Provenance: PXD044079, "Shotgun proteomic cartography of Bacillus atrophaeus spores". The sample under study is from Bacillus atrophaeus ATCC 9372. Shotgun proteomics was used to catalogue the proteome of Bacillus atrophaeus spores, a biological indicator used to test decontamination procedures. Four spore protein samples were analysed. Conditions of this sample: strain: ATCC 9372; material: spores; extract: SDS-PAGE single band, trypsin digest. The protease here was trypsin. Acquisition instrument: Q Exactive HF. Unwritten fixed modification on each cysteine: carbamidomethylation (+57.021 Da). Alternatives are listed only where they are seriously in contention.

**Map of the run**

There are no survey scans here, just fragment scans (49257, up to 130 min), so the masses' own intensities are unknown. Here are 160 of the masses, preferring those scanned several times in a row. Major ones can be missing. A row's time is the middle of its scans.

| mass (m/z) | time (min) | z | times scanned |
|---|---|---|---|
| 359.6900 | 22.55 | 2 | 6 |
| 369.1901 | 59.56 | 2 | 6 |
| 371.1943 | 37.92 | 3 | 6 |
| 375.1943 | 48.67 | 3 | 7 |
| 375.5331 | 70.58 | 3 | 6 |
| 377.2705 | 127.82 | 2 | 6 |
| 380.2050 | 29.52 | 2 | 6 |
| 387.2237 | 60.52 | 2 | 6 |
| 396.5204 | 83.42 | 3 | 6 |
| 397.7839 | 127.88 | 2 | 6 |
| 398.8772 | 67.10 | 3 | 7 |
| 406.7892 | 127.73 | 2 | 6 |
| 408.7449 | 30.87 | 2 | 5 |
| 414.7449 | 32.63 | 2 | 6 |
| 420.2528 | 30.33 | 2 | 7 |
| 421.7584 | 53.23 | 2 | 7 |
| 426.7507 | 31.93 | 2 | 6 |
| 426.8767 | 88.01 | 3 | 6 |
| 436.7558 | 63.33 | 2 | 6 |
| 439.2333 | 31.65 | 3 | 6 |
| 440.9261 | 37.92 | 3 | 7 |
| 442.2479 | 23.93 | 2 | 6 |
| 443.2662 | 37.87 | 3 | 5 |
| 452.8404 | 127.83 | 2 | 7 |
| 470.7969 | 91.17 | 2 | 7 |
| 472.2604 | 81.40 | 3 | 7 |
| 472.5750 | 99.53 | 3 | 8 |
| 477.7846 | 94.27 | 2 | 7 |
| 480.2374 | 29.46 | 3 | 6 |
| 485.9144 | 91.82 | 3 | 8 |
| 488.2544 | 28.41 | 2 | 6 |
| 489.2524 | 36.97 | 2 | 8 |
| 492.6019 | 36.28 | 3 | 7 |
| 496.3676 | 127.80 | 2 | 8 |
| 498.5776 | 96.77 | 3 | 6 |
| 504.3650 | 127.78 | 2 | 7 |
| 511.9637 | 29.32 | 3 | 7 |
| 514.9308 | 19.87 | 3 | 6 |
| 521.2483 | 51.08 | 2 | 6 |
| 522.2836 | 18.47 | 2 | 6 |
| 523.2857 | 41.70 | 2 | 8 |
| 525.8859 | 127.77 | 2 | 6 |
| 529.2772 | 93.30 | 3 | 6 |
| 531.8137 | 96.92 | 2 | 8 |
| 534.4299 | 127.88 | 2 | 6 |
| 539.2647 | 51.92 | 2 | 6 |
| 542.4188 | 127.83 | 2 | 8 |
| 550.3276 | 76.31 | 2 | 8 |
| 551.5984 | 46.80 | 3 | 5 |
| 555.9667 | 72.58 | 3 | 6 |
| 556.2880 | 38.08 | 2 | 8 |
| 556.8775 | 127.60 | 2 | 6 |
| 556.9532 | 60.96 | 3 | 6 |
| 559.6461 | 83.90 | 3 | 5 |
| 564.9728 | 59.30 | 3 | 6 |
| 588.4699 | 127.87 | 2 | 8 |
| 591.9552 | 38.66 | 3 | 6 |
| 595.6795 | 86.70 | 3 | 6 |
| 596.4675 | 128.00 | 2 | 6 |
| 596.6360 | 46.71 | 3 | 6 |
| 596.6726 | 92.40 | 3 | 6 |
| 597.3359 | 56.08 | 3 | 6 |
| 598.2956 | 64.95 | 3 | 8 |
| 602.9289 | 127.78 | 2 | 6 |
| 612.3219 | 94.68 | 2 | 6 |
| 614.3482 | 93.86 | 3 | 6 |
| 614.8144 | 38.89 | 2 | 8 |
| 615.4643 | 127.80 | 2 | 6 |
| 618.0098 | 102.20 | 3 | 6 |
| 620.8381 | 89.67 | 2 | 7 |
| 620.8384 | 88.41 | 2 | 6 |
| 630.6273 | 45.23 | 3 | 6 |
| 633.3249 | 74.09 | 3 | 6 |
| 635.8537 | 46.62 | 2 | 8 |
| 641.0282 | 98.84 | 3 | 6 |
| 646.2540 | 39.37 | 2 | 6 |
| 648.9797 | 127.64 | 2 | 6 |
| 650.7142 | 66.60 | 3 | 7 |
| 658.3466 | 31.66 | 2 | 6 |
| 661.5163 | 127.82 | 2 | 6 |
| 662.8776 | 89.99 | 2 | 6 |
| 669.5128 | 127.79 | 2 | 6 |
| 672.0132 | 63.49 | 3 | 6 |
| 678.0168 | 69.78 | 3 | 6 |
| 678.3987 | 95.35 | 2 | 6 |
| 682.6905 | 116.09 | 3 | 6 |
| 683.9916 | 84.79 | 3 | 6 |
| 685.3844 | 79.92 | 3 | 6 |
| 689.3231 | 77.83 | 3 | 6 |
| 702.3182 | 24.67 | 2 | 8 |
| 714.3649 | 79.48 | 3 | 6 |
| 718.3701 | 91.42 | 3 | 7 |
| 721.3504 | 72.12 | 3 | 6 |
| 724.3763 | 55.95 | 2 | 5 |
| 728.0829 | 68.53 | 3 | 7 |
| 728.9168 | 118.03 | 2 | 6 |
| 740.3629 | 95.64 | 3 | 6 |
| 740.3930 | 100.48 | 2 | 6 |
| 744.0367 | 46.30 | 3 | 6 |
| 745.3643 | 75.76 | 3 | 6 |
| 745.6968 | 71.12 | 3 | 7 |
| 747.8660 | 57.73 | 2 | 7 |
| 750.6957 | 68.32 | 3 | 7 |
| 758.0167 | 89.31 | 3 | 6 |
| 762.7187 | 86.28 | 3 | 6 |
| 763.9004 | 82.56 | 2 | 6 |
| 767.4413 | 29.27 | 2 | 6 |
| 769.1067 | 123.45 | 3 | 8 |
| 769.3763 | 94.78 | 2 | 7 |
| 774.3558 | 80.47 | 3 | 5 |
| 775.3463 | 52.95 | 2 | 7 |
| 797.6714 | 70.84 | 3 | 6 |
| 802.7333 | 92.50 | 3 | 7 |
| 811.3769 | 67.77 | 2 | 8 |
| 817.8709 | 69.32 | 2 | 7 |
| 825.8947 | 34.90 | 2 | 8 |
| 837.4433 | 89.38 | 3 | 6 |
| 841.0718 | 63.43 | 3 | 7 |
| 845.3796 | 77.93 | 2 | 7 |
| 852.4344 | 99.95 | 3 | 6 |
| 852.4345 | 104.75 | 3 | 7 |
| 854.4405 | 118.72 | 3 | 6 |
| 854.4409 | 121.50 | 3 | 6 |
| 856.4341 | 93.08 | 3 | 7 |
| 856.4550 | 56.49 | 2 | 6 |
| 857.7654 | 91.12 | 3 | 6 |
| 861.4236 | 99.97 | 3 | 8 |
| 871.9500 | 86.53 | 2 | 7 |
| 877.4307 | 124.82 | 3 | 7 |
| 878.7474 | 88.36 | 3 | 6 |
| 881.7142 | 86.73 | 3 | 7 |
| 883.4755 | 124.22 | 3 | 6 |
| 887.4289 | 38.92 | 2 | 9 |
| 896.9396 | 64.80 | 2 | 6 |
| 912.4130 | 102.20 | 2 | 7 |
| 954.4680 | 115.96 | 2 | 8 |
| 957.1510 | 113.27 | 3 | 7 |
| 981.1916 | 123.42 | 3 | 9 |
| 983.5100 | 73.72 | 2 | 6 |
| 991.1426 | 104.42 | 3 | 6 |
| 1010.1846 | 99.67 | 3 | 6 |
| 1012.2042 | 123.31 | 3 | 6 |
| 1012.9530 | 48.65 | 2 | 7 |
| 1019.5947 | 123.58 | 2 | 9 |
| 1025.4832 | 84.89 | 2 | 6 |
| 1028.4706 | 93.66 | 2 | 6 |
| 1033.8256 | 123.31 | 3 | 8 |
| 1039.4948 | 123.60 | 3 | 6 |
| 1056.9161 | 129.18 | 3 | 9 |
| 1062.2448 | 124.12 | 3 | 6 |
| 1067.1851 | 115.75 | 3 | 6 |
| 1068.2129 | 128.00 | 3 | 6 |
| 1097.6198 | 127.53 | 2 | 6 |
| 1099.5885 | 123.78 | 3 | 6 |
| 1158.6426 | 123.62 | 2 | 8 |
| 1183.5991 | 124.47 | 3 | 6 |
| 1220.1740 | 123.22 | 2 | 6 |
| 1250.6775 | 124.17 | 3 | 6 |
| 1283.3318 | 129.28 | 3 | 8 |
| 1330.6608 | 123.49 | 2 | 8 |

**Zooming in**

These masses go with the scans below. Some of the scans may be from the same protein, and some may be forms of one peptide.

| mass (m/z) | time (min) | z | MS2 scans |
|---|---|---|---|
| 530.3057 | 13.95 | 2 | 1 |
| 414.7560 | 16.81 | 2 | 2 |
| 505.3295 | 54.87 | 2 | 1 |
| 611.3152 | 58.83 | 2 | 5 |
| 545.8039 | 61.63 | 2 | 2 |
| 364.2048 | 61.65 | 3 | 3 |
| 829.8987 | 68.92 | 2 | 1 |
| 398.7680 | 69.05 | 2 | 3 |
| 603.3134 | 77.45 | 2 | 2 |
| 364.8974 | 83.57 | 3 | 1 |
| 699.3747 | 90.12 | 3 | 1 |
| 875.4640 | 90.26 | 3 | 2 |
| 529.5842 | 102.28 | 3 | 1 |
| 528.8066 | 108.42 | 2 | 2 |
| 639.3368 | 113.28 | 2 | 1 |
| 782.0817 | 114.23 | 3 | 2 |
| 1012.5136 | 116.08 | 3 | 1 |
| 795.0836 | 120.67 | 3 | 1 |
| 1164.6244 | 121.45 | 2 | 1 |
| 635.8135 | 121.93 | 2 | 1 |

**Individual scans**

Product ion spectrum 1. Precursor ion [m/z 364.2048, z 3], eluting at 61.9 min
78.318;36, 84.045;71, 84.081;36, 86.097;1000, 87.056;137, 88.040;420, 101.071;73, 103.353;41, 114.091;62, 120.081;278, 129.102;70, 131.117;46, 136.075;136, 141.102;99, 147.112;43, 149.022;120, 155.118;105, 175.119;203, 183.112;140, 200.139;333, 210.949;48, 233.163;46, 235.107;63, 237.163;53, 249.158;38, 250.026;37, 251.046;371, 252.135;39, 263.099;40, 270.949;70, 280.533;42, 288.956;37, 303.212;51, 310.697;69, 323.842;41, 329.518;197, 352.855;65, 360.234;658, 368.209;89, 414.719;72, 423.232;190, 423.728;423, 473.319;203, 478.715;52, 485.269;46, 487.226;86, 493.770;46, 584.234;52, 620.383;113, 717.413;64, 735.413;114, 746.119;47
Peak identities:
y1 +R	175.119
y2 +K	303.212
y3 +G	360.234
y4 +I	473.319
y4^2	237.163
y5 +F	620.383
y5^2	310.697
y6 +D	735.413
y6^2	368.209
y7-H2O^2	423.232
y7-NH3^2	423.728
a1	87.056
a2	200.139
immonium Q-NH3	84.045
immonium K-NH3	84.081
immonium L/I	86.097
immonium D	88.040
immonium Q	101.071
immonium F	120.081
Hits:
#1 NLQDFIGKR 0.99

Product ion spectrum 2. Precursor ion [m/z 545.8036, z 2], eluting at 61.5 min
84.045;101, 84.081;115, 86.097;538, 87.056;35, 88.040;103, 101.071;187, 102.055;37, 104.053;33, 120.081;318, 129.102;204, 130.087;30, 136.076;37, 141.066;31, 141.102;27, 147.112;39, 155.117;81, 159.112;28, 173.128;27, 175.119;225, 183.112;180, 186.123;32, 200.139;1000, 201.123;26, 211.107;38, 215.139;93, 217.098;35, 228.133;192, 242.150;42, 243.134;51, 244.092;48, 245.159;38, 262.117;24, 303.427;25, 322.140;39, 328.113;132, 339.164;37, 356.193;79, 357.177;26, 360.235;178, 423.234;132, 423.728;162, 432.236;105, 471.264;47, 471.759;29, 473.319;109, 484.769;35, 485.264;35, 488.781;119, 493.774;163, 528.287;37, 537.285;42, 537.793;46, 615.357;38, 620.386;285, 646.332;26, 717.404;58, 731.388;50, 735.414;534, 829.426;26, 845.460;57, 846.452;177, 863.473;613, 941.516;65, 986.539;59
The same neutral mass as scan 1, at another charge and at about the same time. Shared peaks include scan 1's y1, y3, y4, y5 and y6.
Peak identities:
y1 +R	175.119
y3 +GK	360.235
y4 +I	473.319
y5 +F	620.386
y6 +D	735.414
y7 +Q	863.473
y7^2	432.236
y8^2 +L	488.781
b2 +NL	228.133
b3 +Q	356.193
y6-H2O	717.404
y7-H2O	845.460
y7-NH3	846.452
y7-H2O^2	423.234
y7-NH3^2	423.728
b2-NH3	211.107
b3-NH3	339.164
a1	87.056
a2	200.139
precursor-NH3^2	537.285
internal-GK	186.123
internal-LQ	242.150
internal-QD	244.092
internal-LQD	357.177
immonium Q-NH3	84.045
immonium K-NH3	84.081
immonium L/I	86.097
immonium D	88.040
immonium Q	101.071
immonium F	120.081
Hits:
#1 NLQDFIGKR 0.99

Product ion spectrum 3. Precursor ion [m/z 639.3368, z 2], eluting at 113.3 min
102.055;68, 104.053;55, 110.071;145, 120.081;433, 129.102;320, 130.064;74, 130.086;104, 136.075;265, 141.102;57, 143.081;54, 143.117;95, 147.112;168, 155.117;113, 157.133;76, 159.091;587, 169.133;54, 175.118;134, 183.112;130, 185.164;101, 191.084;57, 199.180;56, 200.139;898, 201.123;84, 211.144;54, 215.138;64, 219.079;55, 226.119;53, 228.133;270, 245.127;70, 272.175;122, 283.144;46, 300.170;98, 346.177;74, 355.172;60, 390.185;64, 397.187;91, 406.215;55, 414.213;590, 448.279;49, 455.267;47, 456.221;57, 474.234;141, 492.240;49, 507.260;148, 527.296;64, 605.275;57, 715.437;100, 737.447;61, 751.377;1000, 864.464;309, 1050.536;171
Peak identities:
y1 +K	147.112
y3 +QM	406.215
y4 +T	507.260
y6 +PF	751.377
y7 +L	864.464
y8 +W	1050.536
b2 +NL	228.133
b3 +W	414.213
b4 +L	527.296
y1-H2O	129.102
y1-NH3	130.086
b3-NH3	397.187
a2	200.139
internal-LP	211.144
internal-PF	245.127
internal-LW-CO	272.175
internal-LW	300.170
internal-PFT	346.177
internal-PFTQ	474.234
internal-PFTQM	605.275
immonium M	104.053
immonium F	120.081
immonium W	159.091
Hits:
#1 NLWLPFTQMK 0.99

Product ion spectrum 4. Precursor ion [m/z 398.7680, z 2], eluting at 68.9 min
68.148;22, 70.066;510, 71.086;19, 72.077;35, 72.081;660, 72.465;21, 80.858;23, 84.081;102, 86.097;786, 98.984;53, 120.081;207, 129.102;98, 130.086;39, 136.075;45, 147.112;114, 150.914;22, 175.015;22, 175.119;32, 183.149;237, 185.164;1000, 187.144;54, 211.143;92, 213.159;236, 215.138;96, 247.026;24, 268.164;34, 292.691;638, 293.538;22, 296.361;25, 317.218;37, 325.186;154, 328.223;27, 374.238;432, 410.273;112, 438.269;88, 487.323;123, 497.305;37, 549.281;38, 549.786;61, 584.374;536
Peak identities:
y1 +K	147.112
y3 +GL	317.218
y4 +G	374.238
y5 +I	487.323
y6 +P	584.374
y6^2	292.691
b2 +VL	213.159
y1-H2O	129.102
y1-NH3	130.086
a2	185.164
internal-LP-CO	183.149
internal-LP	211.143
internal-PIG	268.164
internal-PIGG	325.186
internal-PIGGL	438.269
immonium P	70.066
immonium V	72.081
immonium K-NH3	84.081
immonium L/I	86.097
Hits:
#1 VLPIGGLK 0.99

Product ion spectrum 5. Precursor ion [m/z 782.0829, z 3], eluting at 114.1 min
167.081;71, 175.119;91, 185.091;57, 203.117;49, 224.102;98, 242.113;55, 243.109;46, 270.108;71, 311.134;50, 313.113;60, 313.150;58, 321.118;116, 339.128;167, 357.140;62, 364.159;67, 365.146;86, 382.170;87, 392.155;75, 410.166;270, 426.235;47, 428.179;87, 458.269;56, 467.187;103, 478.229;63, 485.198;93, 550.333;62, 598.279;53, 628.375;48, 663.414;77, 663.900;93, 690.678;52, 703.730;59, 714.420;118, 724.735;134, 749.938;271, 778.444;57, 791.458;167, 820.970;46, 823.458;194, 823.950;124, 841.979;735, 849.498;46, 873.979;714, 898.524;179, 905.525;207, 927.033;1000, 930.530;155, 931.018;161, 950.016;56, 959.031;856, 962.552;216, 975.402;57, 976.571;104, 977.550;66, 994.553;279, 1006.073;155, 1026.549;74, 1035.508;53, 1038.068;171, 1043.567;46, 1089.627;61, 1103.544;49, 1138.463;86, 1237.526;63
Peak identities:
y1 +R	175.119
y4 +PVS	458.269
y12^2	628.375
y13^2 +A	663.900
y14^2 +T	714.420
y15^2 +A	749.938
y16^2 +M(ox)	823.458
y17^2 +T	873.979
y18^2 +I	930.530
y19^2 +G	959.031
y20^2 +A	994.553
y21^2 +S	1038.068
y22^3 +P	724.735
b3 +DGP	270.108
b4 +S	357.140
b5 +A	428.179
b6 +G	485.198
b7 +I	598.279
y16-CH4SO^2	791.458
y17-CH4SO^2	841.979
y18-CH4SO^2	898.524
y19-CH4SO^2	927.033
y19-H2O^2	950.016
y20-CH4SO^2	962.552
y21-CH4SO^2	1006.073
b4-H2O	339.128
b5-H2O	410.166
b6-H2O	467.187
a3	242.113
internal-PS-H2O	167.081
internal-PS	185.091
internal-GPSA	313.150
internal-PSAGI	426.235
Hits:
#1 DGPSAGITM(ox)ATALVSALTGRPVSR 0.99

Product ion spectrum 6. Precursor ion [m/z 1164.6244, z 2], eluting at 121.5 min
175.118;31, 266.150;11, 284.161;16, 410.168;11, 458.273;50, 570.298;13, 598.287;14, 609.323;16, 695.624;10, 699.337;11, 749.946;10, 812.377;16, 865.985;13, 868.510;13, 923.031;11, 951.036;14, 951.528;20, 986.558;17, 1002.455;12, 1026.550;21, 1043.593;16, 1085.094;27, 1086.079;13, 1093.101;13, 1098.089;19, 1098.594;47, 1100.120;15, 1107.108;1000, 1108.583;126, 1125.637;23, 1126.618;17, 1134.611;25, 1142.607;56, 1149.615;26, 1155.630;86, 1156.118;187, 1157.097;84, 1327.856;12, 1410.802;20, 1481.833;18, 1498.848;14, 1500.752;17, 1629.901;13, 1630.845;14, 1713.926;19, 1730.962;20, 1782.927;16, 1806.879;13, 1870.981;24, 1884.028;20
Against scan 5, the neutral mass is about 15.99 Da lighter. Shared peaks include scan 5's b7, y1, y4 and y15^2. Shifted by that mass, divided by the ion's charge: that scan's y17^2 to 865.985, y19^2 to 951.036, y20^2 to 986.558.
Peak identities:
y1 +R	175.118
y4 +PVS	458.273
y10	1043.593
y15	1498.848
y15^2	749.946
y16 +M	1629.901
y17 +T	1730.962
y17^2	865.985
y19^2 +GI	951.036
y20^2 +A	986.558
y23^2 +GPS	1107.108
b7	598.287
b8 +T	699.337
b11 +MAT	1002.455
b20	1870.981
y8-NH3	868.510
y10-NH3	1026.550
y11-NH3	1125.637
y14-NH3	1410.802
y15-NH3	1481.833
y17-NH3	1713.926
y19-NH3	1884.028
y23-H2O^2	1098.089
y23-NH3^2	1098.594
b5-H2O	410.168
b9-H2O	812.377
precursor-H2O^2	1155.630
precursor-NH3^2	1156.118
internal-PVS-H2O	266.150
internal-PVS	284.161
Hits:
#1 DGPSAGITMATALVSALTGRPVSR 0.90

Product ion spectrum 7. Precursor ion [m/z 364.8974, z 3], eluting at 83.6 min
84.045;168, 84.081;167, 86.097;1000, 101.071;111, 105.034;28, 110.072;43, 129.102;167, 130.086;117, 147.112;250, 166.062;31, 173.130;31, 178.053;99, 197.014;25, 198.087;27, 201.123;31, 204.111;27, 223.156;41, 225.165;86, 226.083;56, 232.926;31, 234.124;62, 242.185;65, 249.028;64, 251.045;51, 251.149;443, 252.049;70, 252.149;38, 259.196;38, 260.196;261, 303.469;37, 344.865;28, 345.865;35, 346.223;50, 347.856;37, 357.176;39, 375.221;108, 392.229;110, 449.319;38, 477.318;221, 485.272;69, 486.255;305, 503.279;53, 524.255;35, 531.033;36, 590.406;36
Peak identities:
y1 +K	147.112
y2 +L	260.196
y3 +D	375.221
y4 +Q	503.279
y4^2	252.149
b2 +LH	251.149
b4 +LL	477.318
b5 +L	590.406
y1-H2O	129.102
y1-NH3	130.086
y2-H2O	242.185
y4-H2O	485.272
y4-NH3	486.255
b3-H2O	346.223
a2	223.156
a4	449.319
internal-LQD	357.176
immonium Q-NH3	84.045
immonium K-NH3	84.081
immonium L/I	86.097
immonium Q	101.071
immonium H	110.072
Hits:
#1 LHLLLQDLK 0.99

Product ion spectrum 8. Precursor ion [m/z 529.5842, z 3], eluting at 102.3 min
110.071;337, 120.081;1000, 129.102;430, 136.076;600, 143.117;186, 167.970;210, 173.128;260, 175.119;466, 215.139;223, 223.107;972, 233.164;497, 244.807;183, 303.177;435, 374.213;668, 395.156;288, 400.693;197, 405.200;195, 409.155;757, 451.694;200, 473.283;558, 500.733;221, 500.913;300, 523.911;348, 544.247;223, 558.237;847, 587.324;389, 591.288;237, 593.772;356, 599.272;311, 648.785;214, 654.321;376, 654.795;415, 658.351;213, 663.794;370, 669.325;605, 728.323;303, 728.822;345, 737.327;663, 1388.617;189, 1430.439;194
Peak identities:
y1 +R	175.119
y4 +QVA	473.283
y10^2	599.272
y11^2 +E	663.794
y12^2 +F	737.327
y11-H2O^2	654.795
y12-H2O^2	728.323
y12-NH3^2	728.822
a2	233.164
precursor-NH3^3	523.911
immonium F	120.081
Hits:
#1 LFESEEIVEQVAR and a calcium ion in place of two protons (+37.947 Da), position not fixed by the fragments 0.40

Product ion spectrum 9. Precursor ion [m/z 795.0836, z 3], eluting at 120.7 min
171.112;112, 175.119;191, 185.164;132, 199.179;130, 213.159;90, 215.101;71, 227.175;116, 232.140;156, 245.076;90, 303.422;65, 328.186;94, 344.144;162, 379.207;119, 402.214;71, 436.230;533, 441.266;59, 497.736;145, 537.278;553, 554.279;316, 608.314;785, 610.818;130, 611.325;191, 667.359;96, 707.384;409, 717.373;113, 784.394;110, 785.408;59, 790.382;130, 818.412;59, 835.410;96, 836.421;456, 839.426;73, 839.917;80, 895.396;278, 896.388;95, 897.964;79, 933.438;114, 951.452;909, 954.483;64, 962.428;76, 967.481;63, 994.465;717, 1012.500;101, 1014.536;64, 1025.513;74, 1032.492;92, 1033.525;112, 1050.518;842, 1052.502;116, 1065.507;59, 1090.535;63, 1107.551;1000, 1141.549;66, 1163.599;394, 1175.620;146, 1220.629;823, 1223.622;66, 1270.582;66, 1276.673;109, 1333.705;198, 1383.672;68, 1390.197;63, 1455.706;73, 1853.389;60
Peak identities:
y1 +R	175.119
y2 +G	232.140
y3 +F	379.207
y4 +G	436.230
y5 +T	537.278
y6 +A	608.314
y7 +V	707.384
y8 +E	836.421
y9 +D	951.452
y10 +V	1050.518
y11 +I	1163.599
y12 +L	1276.673
b3 +KLC	402.214
b7	895.396
b8 +V	994.465
b8^2	497.736
b9 +L	1107.551
b9^2	554.279
b10 +L	1220.629
b10^2	610.818
b11 +I	1333.705
b11^2	667.359
y8-H2O	818.412
y9-H2O	933.438
b9-NH3	1090.535
internal-VA	171.112
internal-VL-CO	185.164
internal-LL-CO	199.179
internal-VL	213.159
internal-DV	215.101
internal-LL	227.175
internal-DE	245.076
internal-DVL	328.186
internal-VDE	344.144
b10^2 13C	611.325
Hits:
#1 KLCTNYDVLLIVDEVATGFGR 0.99

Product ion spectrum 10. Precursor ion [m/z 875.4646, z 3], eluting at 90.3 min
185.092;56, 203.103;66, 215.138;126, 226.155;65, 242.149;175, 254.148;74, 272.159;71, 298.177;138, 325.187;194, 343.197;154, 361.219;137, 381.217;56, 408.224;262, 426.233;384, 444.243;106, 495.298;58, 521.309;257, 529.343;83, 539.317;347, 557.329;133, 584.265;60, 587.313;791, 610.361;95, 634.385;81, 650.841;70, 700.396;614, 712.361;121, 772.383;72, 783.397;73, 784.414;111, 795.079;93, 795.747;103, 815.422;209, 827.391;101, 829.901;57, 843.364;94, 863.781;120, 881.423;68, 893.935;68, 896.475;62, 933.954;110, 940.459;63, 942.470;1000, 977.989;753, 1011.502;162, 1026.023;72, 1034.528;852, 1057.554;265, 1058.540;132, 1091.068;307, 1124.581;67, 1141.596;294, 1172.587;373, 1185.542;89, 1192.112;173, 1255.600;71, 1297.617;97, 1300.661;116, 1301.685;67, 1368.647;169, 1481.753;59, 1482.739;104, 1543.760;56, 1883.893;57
Peak identities:
y3 +SVR	361.219
y5 +PE	587.313
y6 +I	700.396
y7 +D	815.422
y9 +IE	1057.554
y10 +D	1172.587
y11 +K	1300.661
y11^2	650.841
y13 +NE	1543.760
y13^2	772.383
y14^2 +D	829.901
y15^2 +K	893.935
y16^2 +P	942.470
y17^2 +A	977.989
y18^2 +I	1034.528
y19^2 +I	1091.068
y20^2 +T	1141.596
y21^2 +T	1192.112
y21^3	795.079
b3 +AGL	242.149
b4 +T	343.197
b5 +T	444.243
b6 +I	557.329
b15^2	784.414
y16-NH3^2	933.954
y18-NH3^2	1026.023
b4-H2O	325.187
b5-H2O	426.233
b6-H2O	539.317
b17-H2O^2	896.475
internal-TT-H2O	185.092
internal-TT	203.103
internal-LT	215.138
internal-PK	226.155
internal-GLT-H2O	254.148
internal-GLT	272.159
internal-PKDNE	584.265
internal-PKDNEK	712.361
Hits:
#1 AGLTTIIAPKDNEKDIEDIPESVR 0.99

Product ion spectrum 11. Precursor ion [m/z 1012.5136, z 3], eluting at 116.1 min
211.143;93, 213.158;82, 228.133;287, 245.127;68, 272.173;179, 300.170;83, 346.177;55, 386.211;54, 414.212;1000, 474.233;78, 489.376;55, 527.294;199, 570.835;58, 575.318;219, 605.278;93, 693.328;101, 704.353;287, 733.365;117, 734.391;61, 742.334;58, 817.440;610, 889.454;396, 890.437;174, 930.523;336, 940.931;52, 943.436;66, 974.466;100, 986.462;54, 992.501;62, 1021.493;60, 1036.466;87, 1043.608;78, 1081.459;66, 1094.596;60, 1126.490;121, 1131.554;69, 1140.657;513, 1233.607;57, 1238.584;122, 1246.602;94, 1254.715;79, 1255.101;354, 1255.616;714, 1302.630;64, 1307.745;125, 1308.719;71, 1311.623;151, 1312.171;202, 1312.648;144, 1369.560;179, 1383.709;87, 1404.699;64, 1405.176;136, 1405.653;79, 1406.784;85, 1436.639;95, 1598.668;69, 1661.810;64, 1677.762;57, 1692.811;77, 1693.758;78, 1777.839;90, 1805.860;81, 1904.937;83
Relative to scan 3, this peptide measures about 1757.86 Da heavier. Shared peaks include that scan's b2, b3 and b4. Shifted by that mass: that scan's y1 to 1904.937 (y17 here).
Peak identities:
y6	575.318
y7 +E	704.353
y8 +I	817.440
y9 +I	930.523
y10 +L	1043.608
y11 +P	1140.657
y11^2	570.835
y12 +N	1254.715
y15 +YDE	1661.810
y17 +KD	1904.937
y22^2	1255.101
y24^2 +WL	1404.699
b2 +NL	228.133
b3 +W	414.212
b4 +L	527.294
b9	1131.554
y22-NH3^2	1246.602
y23-H2O^2	1302.630
a3	386.211
internal-LP	211.143
internal-PF	245.127
internal-LW-CO	272.173
internal-LW	300.170
internal-PFT	346.177
internal-PFTQ	474.233
internal-PFTQMK	733.365
Hits:
#1 NLWLPFTQMKDYDENPLIIESGNGIK 0.90

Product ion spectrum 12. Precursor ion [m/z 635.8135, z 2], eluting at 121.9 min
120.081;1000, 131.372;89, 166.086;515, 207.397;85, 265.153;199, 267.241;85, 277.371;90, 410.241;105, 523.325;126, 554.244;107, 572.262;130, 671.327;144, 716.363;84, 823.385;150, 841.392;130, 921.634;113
Peak identities:
y1 +F	166.086
y2 +V	265.153
b5	572.262
b6 +V	671.327
b5-H2O	554.244
b8-H2O	841.392
immonium F	120.081
Hits:
#1 EAIEEVTSFVF 0.90

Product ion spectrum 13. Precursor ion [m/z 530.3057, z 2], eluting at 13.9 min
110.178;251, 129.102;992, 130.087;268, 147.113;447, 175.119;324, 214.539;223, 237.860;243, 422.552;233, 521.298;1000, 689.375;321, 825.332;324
Peak identities:
y1 +K	147.113
y6	689.375
y1-H2O	129.102
y1-NH3	130.087
precursor-H2O^2	521.298
Hits:
#1 KELDDAIKK 0.75

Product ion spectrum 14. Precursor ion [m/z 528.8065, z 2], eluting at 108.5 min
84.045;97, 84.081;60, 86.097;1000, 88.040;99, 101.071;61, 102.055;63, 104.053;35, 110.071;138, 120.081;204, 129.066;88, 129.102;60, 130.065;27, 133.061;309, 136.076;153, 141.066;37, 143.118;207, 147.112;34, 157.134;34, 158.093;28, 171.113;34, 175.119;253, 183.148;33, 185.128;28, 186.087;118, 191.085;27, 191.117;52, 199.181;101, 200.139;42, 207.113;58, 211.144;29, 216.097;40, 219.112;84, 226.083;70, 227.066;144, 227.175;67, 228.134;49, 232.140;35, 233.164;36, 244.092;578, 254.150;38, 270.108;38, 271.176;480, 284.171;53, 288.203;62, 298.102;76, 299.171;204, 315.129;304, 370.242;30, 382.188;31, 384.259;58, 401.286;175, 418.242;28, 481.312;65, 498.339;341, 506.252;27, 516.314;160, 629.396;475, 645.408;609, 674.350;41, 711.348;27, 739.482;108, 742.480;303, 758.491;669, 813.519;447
Peak identities:
y1 +R	175.119
y2 +I	288.203
y3 +I	401.286
y4 +D	516.314
y5 +L	629.396
y6 +I	742.480
y7 +A	813.519
b2 +DQ	244.092
b3 +A	315.129
y1-NH3	158.093
y2-NH3	271.176
y3-NH3	384.259
b2-H2O	226.083
b2-NH3	227.066
b3-NH3	298.102
a1	88.040
a2	216.097
internal-AI-CO	157.134
internal-AI	185.128
internal-IL-CO	199.181
internal-IL	227.175
immonium Q-NH3	84.045
immonium L/I	86.097
immonium Q	101.071
Hits:
#1 DQAILDIIR 0.99
Likely interfering peptide: AGGIIFPIIR, 2+, precursor 528.83. Ions: b2 129.066, b3 186.087, b4 299.171, y4 498.339, y5 645.408, y6 758.491

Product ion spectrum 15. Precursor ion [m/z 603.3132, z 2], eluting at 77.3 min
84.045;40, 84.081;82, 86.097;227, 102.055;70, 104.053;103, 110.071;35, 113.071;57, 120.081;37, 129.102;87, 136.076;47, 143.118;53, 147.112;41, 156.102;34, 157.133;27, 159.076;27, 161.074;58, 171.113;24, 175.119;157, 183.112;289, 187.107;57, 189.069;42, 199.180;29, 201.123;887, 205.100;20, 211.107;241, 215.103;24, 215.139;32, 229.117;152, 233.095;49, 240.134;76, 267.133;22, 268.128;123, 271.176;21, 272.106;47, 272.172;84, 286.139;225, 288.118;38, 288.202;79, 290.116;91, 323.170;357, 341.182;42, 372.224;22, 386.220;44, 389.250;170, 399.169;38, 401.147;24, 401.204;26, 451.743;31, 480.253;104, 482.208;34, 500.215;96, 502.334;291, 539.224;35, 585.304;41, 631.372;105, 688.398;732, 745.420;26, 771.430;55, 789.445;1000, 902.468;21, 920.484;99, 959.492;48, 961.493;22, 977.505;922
Peak identities:
y1 +R	175.119
y2 +L	288.202
y3 +T	389.250
y4 +I	502.334
y5 +E	631.372
y6 +G	688.398
y7 +T	789.445
y8 +M	920.484
y9 +G	977.505
b2 +EV	229.117
b3 +G	286.139
y2-NH3	271.176
y3-NH3	372.224
y7-H2O	771.430
y7-H2O^2	386.220
y8-H2O	902.468
y8-H2O^2	451.743
y9-H2O	959.492
y9-H2O^2	480.253
b2-H2O	211.107
b3-H2O	268.128
b4-H2O	399.169
b5-H2O	500.215
a1	102.055
a2	201.123
internal-TG	159.076
internal-GM-CO	161.074
internal-GM	189.069
internal-MT-CO	205.100
internal-IT	215.139
internal-MT	233.095
internal-GMT-H2O	272.106
internal-TGE	288.118
internal-GMT	290.116
internal-TGEI	401.204
immonium E-H2O	84.045
immonium L/I	86.097
immonium M	104.053
Hits:
#1 EVGMTGEITLR 0.99

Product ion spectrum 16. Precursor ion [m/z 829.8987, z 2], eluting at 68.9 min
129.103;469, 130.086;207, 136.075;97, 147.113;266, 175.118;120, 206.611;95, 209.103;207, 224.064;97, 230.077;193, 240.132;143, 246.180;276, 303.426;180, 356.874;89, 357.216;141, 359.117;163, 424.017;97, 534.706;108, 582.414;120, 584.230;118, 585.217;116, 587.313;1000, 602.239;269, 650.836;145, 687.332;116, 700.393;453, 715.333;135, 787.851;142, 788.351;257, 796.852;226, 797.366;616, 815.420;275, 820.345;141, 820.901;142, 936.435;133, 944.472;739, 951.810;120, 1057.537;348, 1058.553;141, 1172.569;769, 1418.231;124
Against scan 10, the neutral mass is about 965.59 Da lighter. The peaks in common include that scan's y5, y6, y7, y9, y10 and y11^2.
Peak identities:
y1 +R	175.118
y5	587.313
y6 +I	700.393
y7 +D	815.420
y8 +E	944.472
y9 +I	1057.537
y10 +D	1172.569
y11^2 +K	650.836
b2 +DN	230.077
b3 +E	359.117
b5 +KD	602.239
b6 +I	715.333
b5-H2O	584.230
b5-NH3	585.217
a6	687.332
Hits:
#1 DNEKDIEDIPESVR 0.99

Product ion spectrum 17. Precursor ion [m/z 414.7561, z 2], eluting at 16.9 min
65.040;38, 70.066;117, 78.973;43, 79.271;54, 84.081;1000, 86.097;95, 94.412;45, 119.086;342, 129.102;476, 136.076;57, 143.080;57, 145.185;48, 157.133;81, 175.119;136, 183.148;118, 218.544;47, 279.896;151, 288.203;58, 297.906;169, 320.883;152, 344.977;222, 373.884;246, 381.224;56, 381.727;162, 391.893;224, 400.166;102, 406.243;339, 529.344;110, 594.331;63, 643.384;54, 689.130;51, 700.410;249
Peak identities:
y1 +R	175.119
y2 +I	288.203
y4 +LQ	529.344
y5 +N	643.384
y6 +G	700.410
precursor-NH3^2	406.243
immonium K-NH3	84.081
immonium L/I	86.097
Hits:
#1 KGNLQIR 0.99

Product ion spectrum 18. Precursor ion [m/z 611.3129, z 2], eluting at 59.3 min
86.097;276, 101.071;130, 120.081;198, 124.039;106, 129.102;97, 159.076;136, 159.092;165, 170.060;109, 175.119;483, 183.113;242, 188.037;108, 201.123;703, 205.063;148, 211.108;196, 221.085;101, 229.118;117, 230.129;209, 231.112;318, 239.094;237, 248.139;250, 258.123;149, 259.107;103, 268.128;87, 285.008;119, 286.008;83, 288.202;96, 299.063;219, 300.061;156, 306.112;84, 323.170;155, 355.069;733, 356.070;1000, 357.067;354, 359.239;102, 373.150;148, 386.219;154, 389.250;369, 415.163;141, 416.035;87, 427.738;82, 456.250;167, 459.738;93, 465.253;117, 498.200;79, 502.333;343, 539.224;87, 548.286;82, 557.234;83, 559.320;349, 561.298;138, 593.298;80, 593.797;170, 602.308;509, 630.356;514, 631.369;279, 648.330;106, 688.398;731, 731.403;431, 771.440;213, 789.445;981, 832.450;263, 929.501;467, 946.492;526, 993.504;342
Against scan 15, this peptide measures about 16.00 Da heavier. The peaks in common include scan 15's b2, y1, y2, y3, y4, y6 and y7. Shifted by that mass: that scan's y9 to 993.504.
Peak identities:
y1 +R	175.119
y2 +L	288.202
y3 +T	389.250
y4 +I	502.333
y6 +GE	688.398
y7 +T	789.445
y9 +GM(ox)	993.504
b2 +EV	229.118
y7-H2O	771.440
y7-H2O^2	386.219
y8-H2O^2	459.738
y9-CH4SO	929.501
b2-H2O	211.108
b3-H2O	268.128
b4-H2O	415.163
a2	201.123
precursor-H2O^2	602.308
internal-GM(ox)T	306.112
immonium L/I	86.097
Hits:
#1 EVGM(ox)TGEITLR 0.99
Likely interfering peptide: QFNTTAAELAR, 2+, precursor 611.31. Ions: y3 359.239, y5 559.320, y6 630.356, y7 731.403, y8 832.450, y9 946.492

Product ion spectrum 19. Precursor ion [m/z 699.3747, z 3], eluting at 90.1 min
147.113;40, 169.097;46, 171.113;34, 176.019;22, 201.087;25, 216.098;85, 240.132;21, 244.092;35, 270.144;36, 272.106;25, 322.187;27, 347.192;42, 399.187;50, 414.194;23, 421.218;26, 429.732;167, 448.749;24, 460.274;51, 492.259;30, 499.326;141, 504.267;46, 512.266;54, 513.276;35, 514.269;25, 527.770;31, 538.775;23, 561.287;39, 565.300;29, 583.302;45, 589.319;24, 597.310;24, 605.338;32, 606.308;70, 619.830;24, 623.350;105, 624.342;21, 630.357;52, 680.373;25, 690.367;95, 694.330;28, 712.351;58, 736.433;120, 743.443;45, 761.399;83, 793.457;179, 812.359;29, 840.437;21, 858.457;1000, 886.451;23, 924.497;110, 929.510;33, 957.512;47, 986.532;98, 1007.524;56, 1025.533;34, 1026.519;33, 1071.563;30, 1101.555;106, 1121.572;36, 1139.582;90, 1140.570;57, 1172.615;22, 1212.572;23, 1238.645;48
Peak identities:
y1 +K	147.113
y3 +AE	347.192
y4 +L	460.274
y5 +E	589.319
y6 +T	690.367
y7 +A	761.399
y8 +P	858.457
y8^2	429.732
y9 +V	957.512
y10 +N	1071.563
y11 +T	1172.615
b3 +IAH	322.187
b6 +STL	623.350
b7 +L	736.433
b8 +G	793.457
b9 +M	924.497
b10 +T	1025.533
b10^2	513.276
b11 +N	1139.582
b12 +V	1238.645
b12^2	619.830
y8-H2O	840.437
y8-NH3^2	421.218
y10-NH3^2	527.770
b5-H2O	492.259
b6-H2O	605.338
b10-H2O	1007.524
b10-H2O^2	504.267
b11-H2O	1121.572
b11-H2O^2	561.287
internal-PA	169.097
internal-AE	201.087
internal-TN	216.098
internal-PAT	270.144
internal-PATE	399.187
Hits:
#1 IAHSTLLGMTNVPATELAEK 0.99
Likely interfering peptide: GLQDGADIMPAAIK, 2+, precursor 700.37. Ions: b2 171.113, b4 414.194, y5 499.326, y7 743.443, y9 929.510, y10 986.532, y11 1101.555

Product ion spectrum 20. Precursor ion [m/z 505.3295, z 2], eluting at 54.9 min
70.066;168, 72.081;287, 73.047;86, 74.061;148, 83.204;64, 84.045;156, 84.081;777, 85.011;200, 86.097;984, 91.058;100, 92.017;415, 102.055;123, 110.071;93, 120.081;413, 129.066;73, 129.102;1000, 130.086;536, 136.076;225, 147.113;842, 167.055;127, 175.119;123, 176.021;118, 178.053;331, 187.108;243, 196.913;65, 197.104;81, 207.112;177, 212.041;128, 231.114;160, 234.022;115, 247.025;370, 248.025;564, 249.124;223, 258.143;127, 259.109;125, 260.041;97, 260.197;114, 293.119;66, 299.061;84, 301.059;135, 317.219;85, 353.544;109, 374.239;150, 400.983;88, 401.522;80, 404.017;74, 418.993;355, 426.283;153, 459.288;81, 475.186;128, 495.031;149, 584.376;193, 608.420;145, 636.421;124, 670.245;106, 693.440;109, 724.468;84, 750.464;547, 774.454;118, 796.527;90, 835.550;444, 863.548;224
Relative to scan 4, this peptide measures about 213.12 Da heavier. Shared peaks include scan 4's y1, y3, y4 and y6. Moved by the same mass: that scan's b2 to 426.283 (b4 here).
Peak identities:
y1 +K	147.113
y2 +L	260.197
y3 +G	317.219
y4 +G	374.239
y6 +PI	584.376
y8 +VL	796.527
b4	426.283
b6 +PI	636.421
b7 +G	693.440
b8 +G	750.464
b9 +L	863.548
y1-H2O	129.102
y1-NH3	130.086
b2-NH3	197.104
a6	608.420
a9	835.550
immonium P	70.066
immonium V	72.081
immonium K-NH3	84.081
immonium L/I	86.097
Hits:
#1 GRVLPIGGLK 0.99

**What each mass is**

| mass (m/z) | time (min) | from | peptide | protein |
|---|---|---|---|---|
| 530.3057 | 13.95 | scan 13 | KELDDAIKK (uncertain) | bioA, if the peptide is right |
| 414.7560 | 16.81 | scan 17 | KGNLQIR | lon |
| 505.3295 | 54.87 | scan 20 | GRVLPIGGLK | lon |
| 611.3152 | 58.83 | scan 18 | EVGM(ox)TGEITLR | lon |
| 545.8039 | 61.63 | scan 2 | NLQDFIGKR | lon |
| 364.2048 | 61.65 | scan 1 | NLQDFIGKR | lon |
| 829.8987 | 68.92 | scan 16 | DNEKDIEDIPESVR | lon |
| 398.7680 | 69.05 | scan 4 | VLPIGGLK | lon |
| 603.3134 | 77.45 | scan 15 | EVGMTGEITLR | lon |
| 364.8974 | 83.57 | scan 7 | LHLLLQDLK | bioA |
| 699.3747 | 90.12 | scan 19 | IAHSTLLGMTNVPATELAEK | bioA |
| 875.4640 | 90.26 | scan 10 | AGLTTIIAPKDNEKDIEDIPESVR | lon |
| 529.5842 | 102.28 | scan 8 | LFESEEIVEQVAR and a calcium ion in place of two protons (+37.947 Da), position not fixed by the fragments (only a guess) | bioA, if the peptide is right |
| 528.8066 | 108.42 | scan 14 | DQAILDIIR | lon |
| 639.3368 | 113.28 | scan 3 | NLWLPFTQMK | bioA |
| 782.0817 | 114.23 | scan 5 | DGPSAGITM(ox)ATALVSALTGRPVSR | lon |
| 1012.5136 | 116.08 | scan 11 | NLWLPFTQMKDYDENPLIIESGNGIK | bioA |
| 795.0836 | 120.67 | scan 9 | KLCTNYDVLLIVDEVATGFGR | bioA |
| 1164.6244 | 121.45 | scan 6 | DGPSAGITMATALVSALTGRPVSR | lon |
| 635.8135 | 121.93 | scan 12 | EAIEEVTSFVF | bioA |

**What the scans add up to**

- Scans 1, 2, 4, 5, 6, 10, 14, 15, 16, 17, 18 and 20: 9 peptides of Lon protease (lon, A0ABM5LZH6). These scans cover residues 517-532, 572-580, 674-718 and 727-750 of its 774 residues.
- Scans 3, 7, 9, 11, 12 and 19: 6 peptides of Adenosylmethionine-8-amino-7-oxononanoate aminotransferase (bioA, A0ABM5M0F2). These scans cover residues 11-36, 75-94, 238-258, 350-358 and 437-447 of its 447 residues. Scans 8 and 13 may belong here too.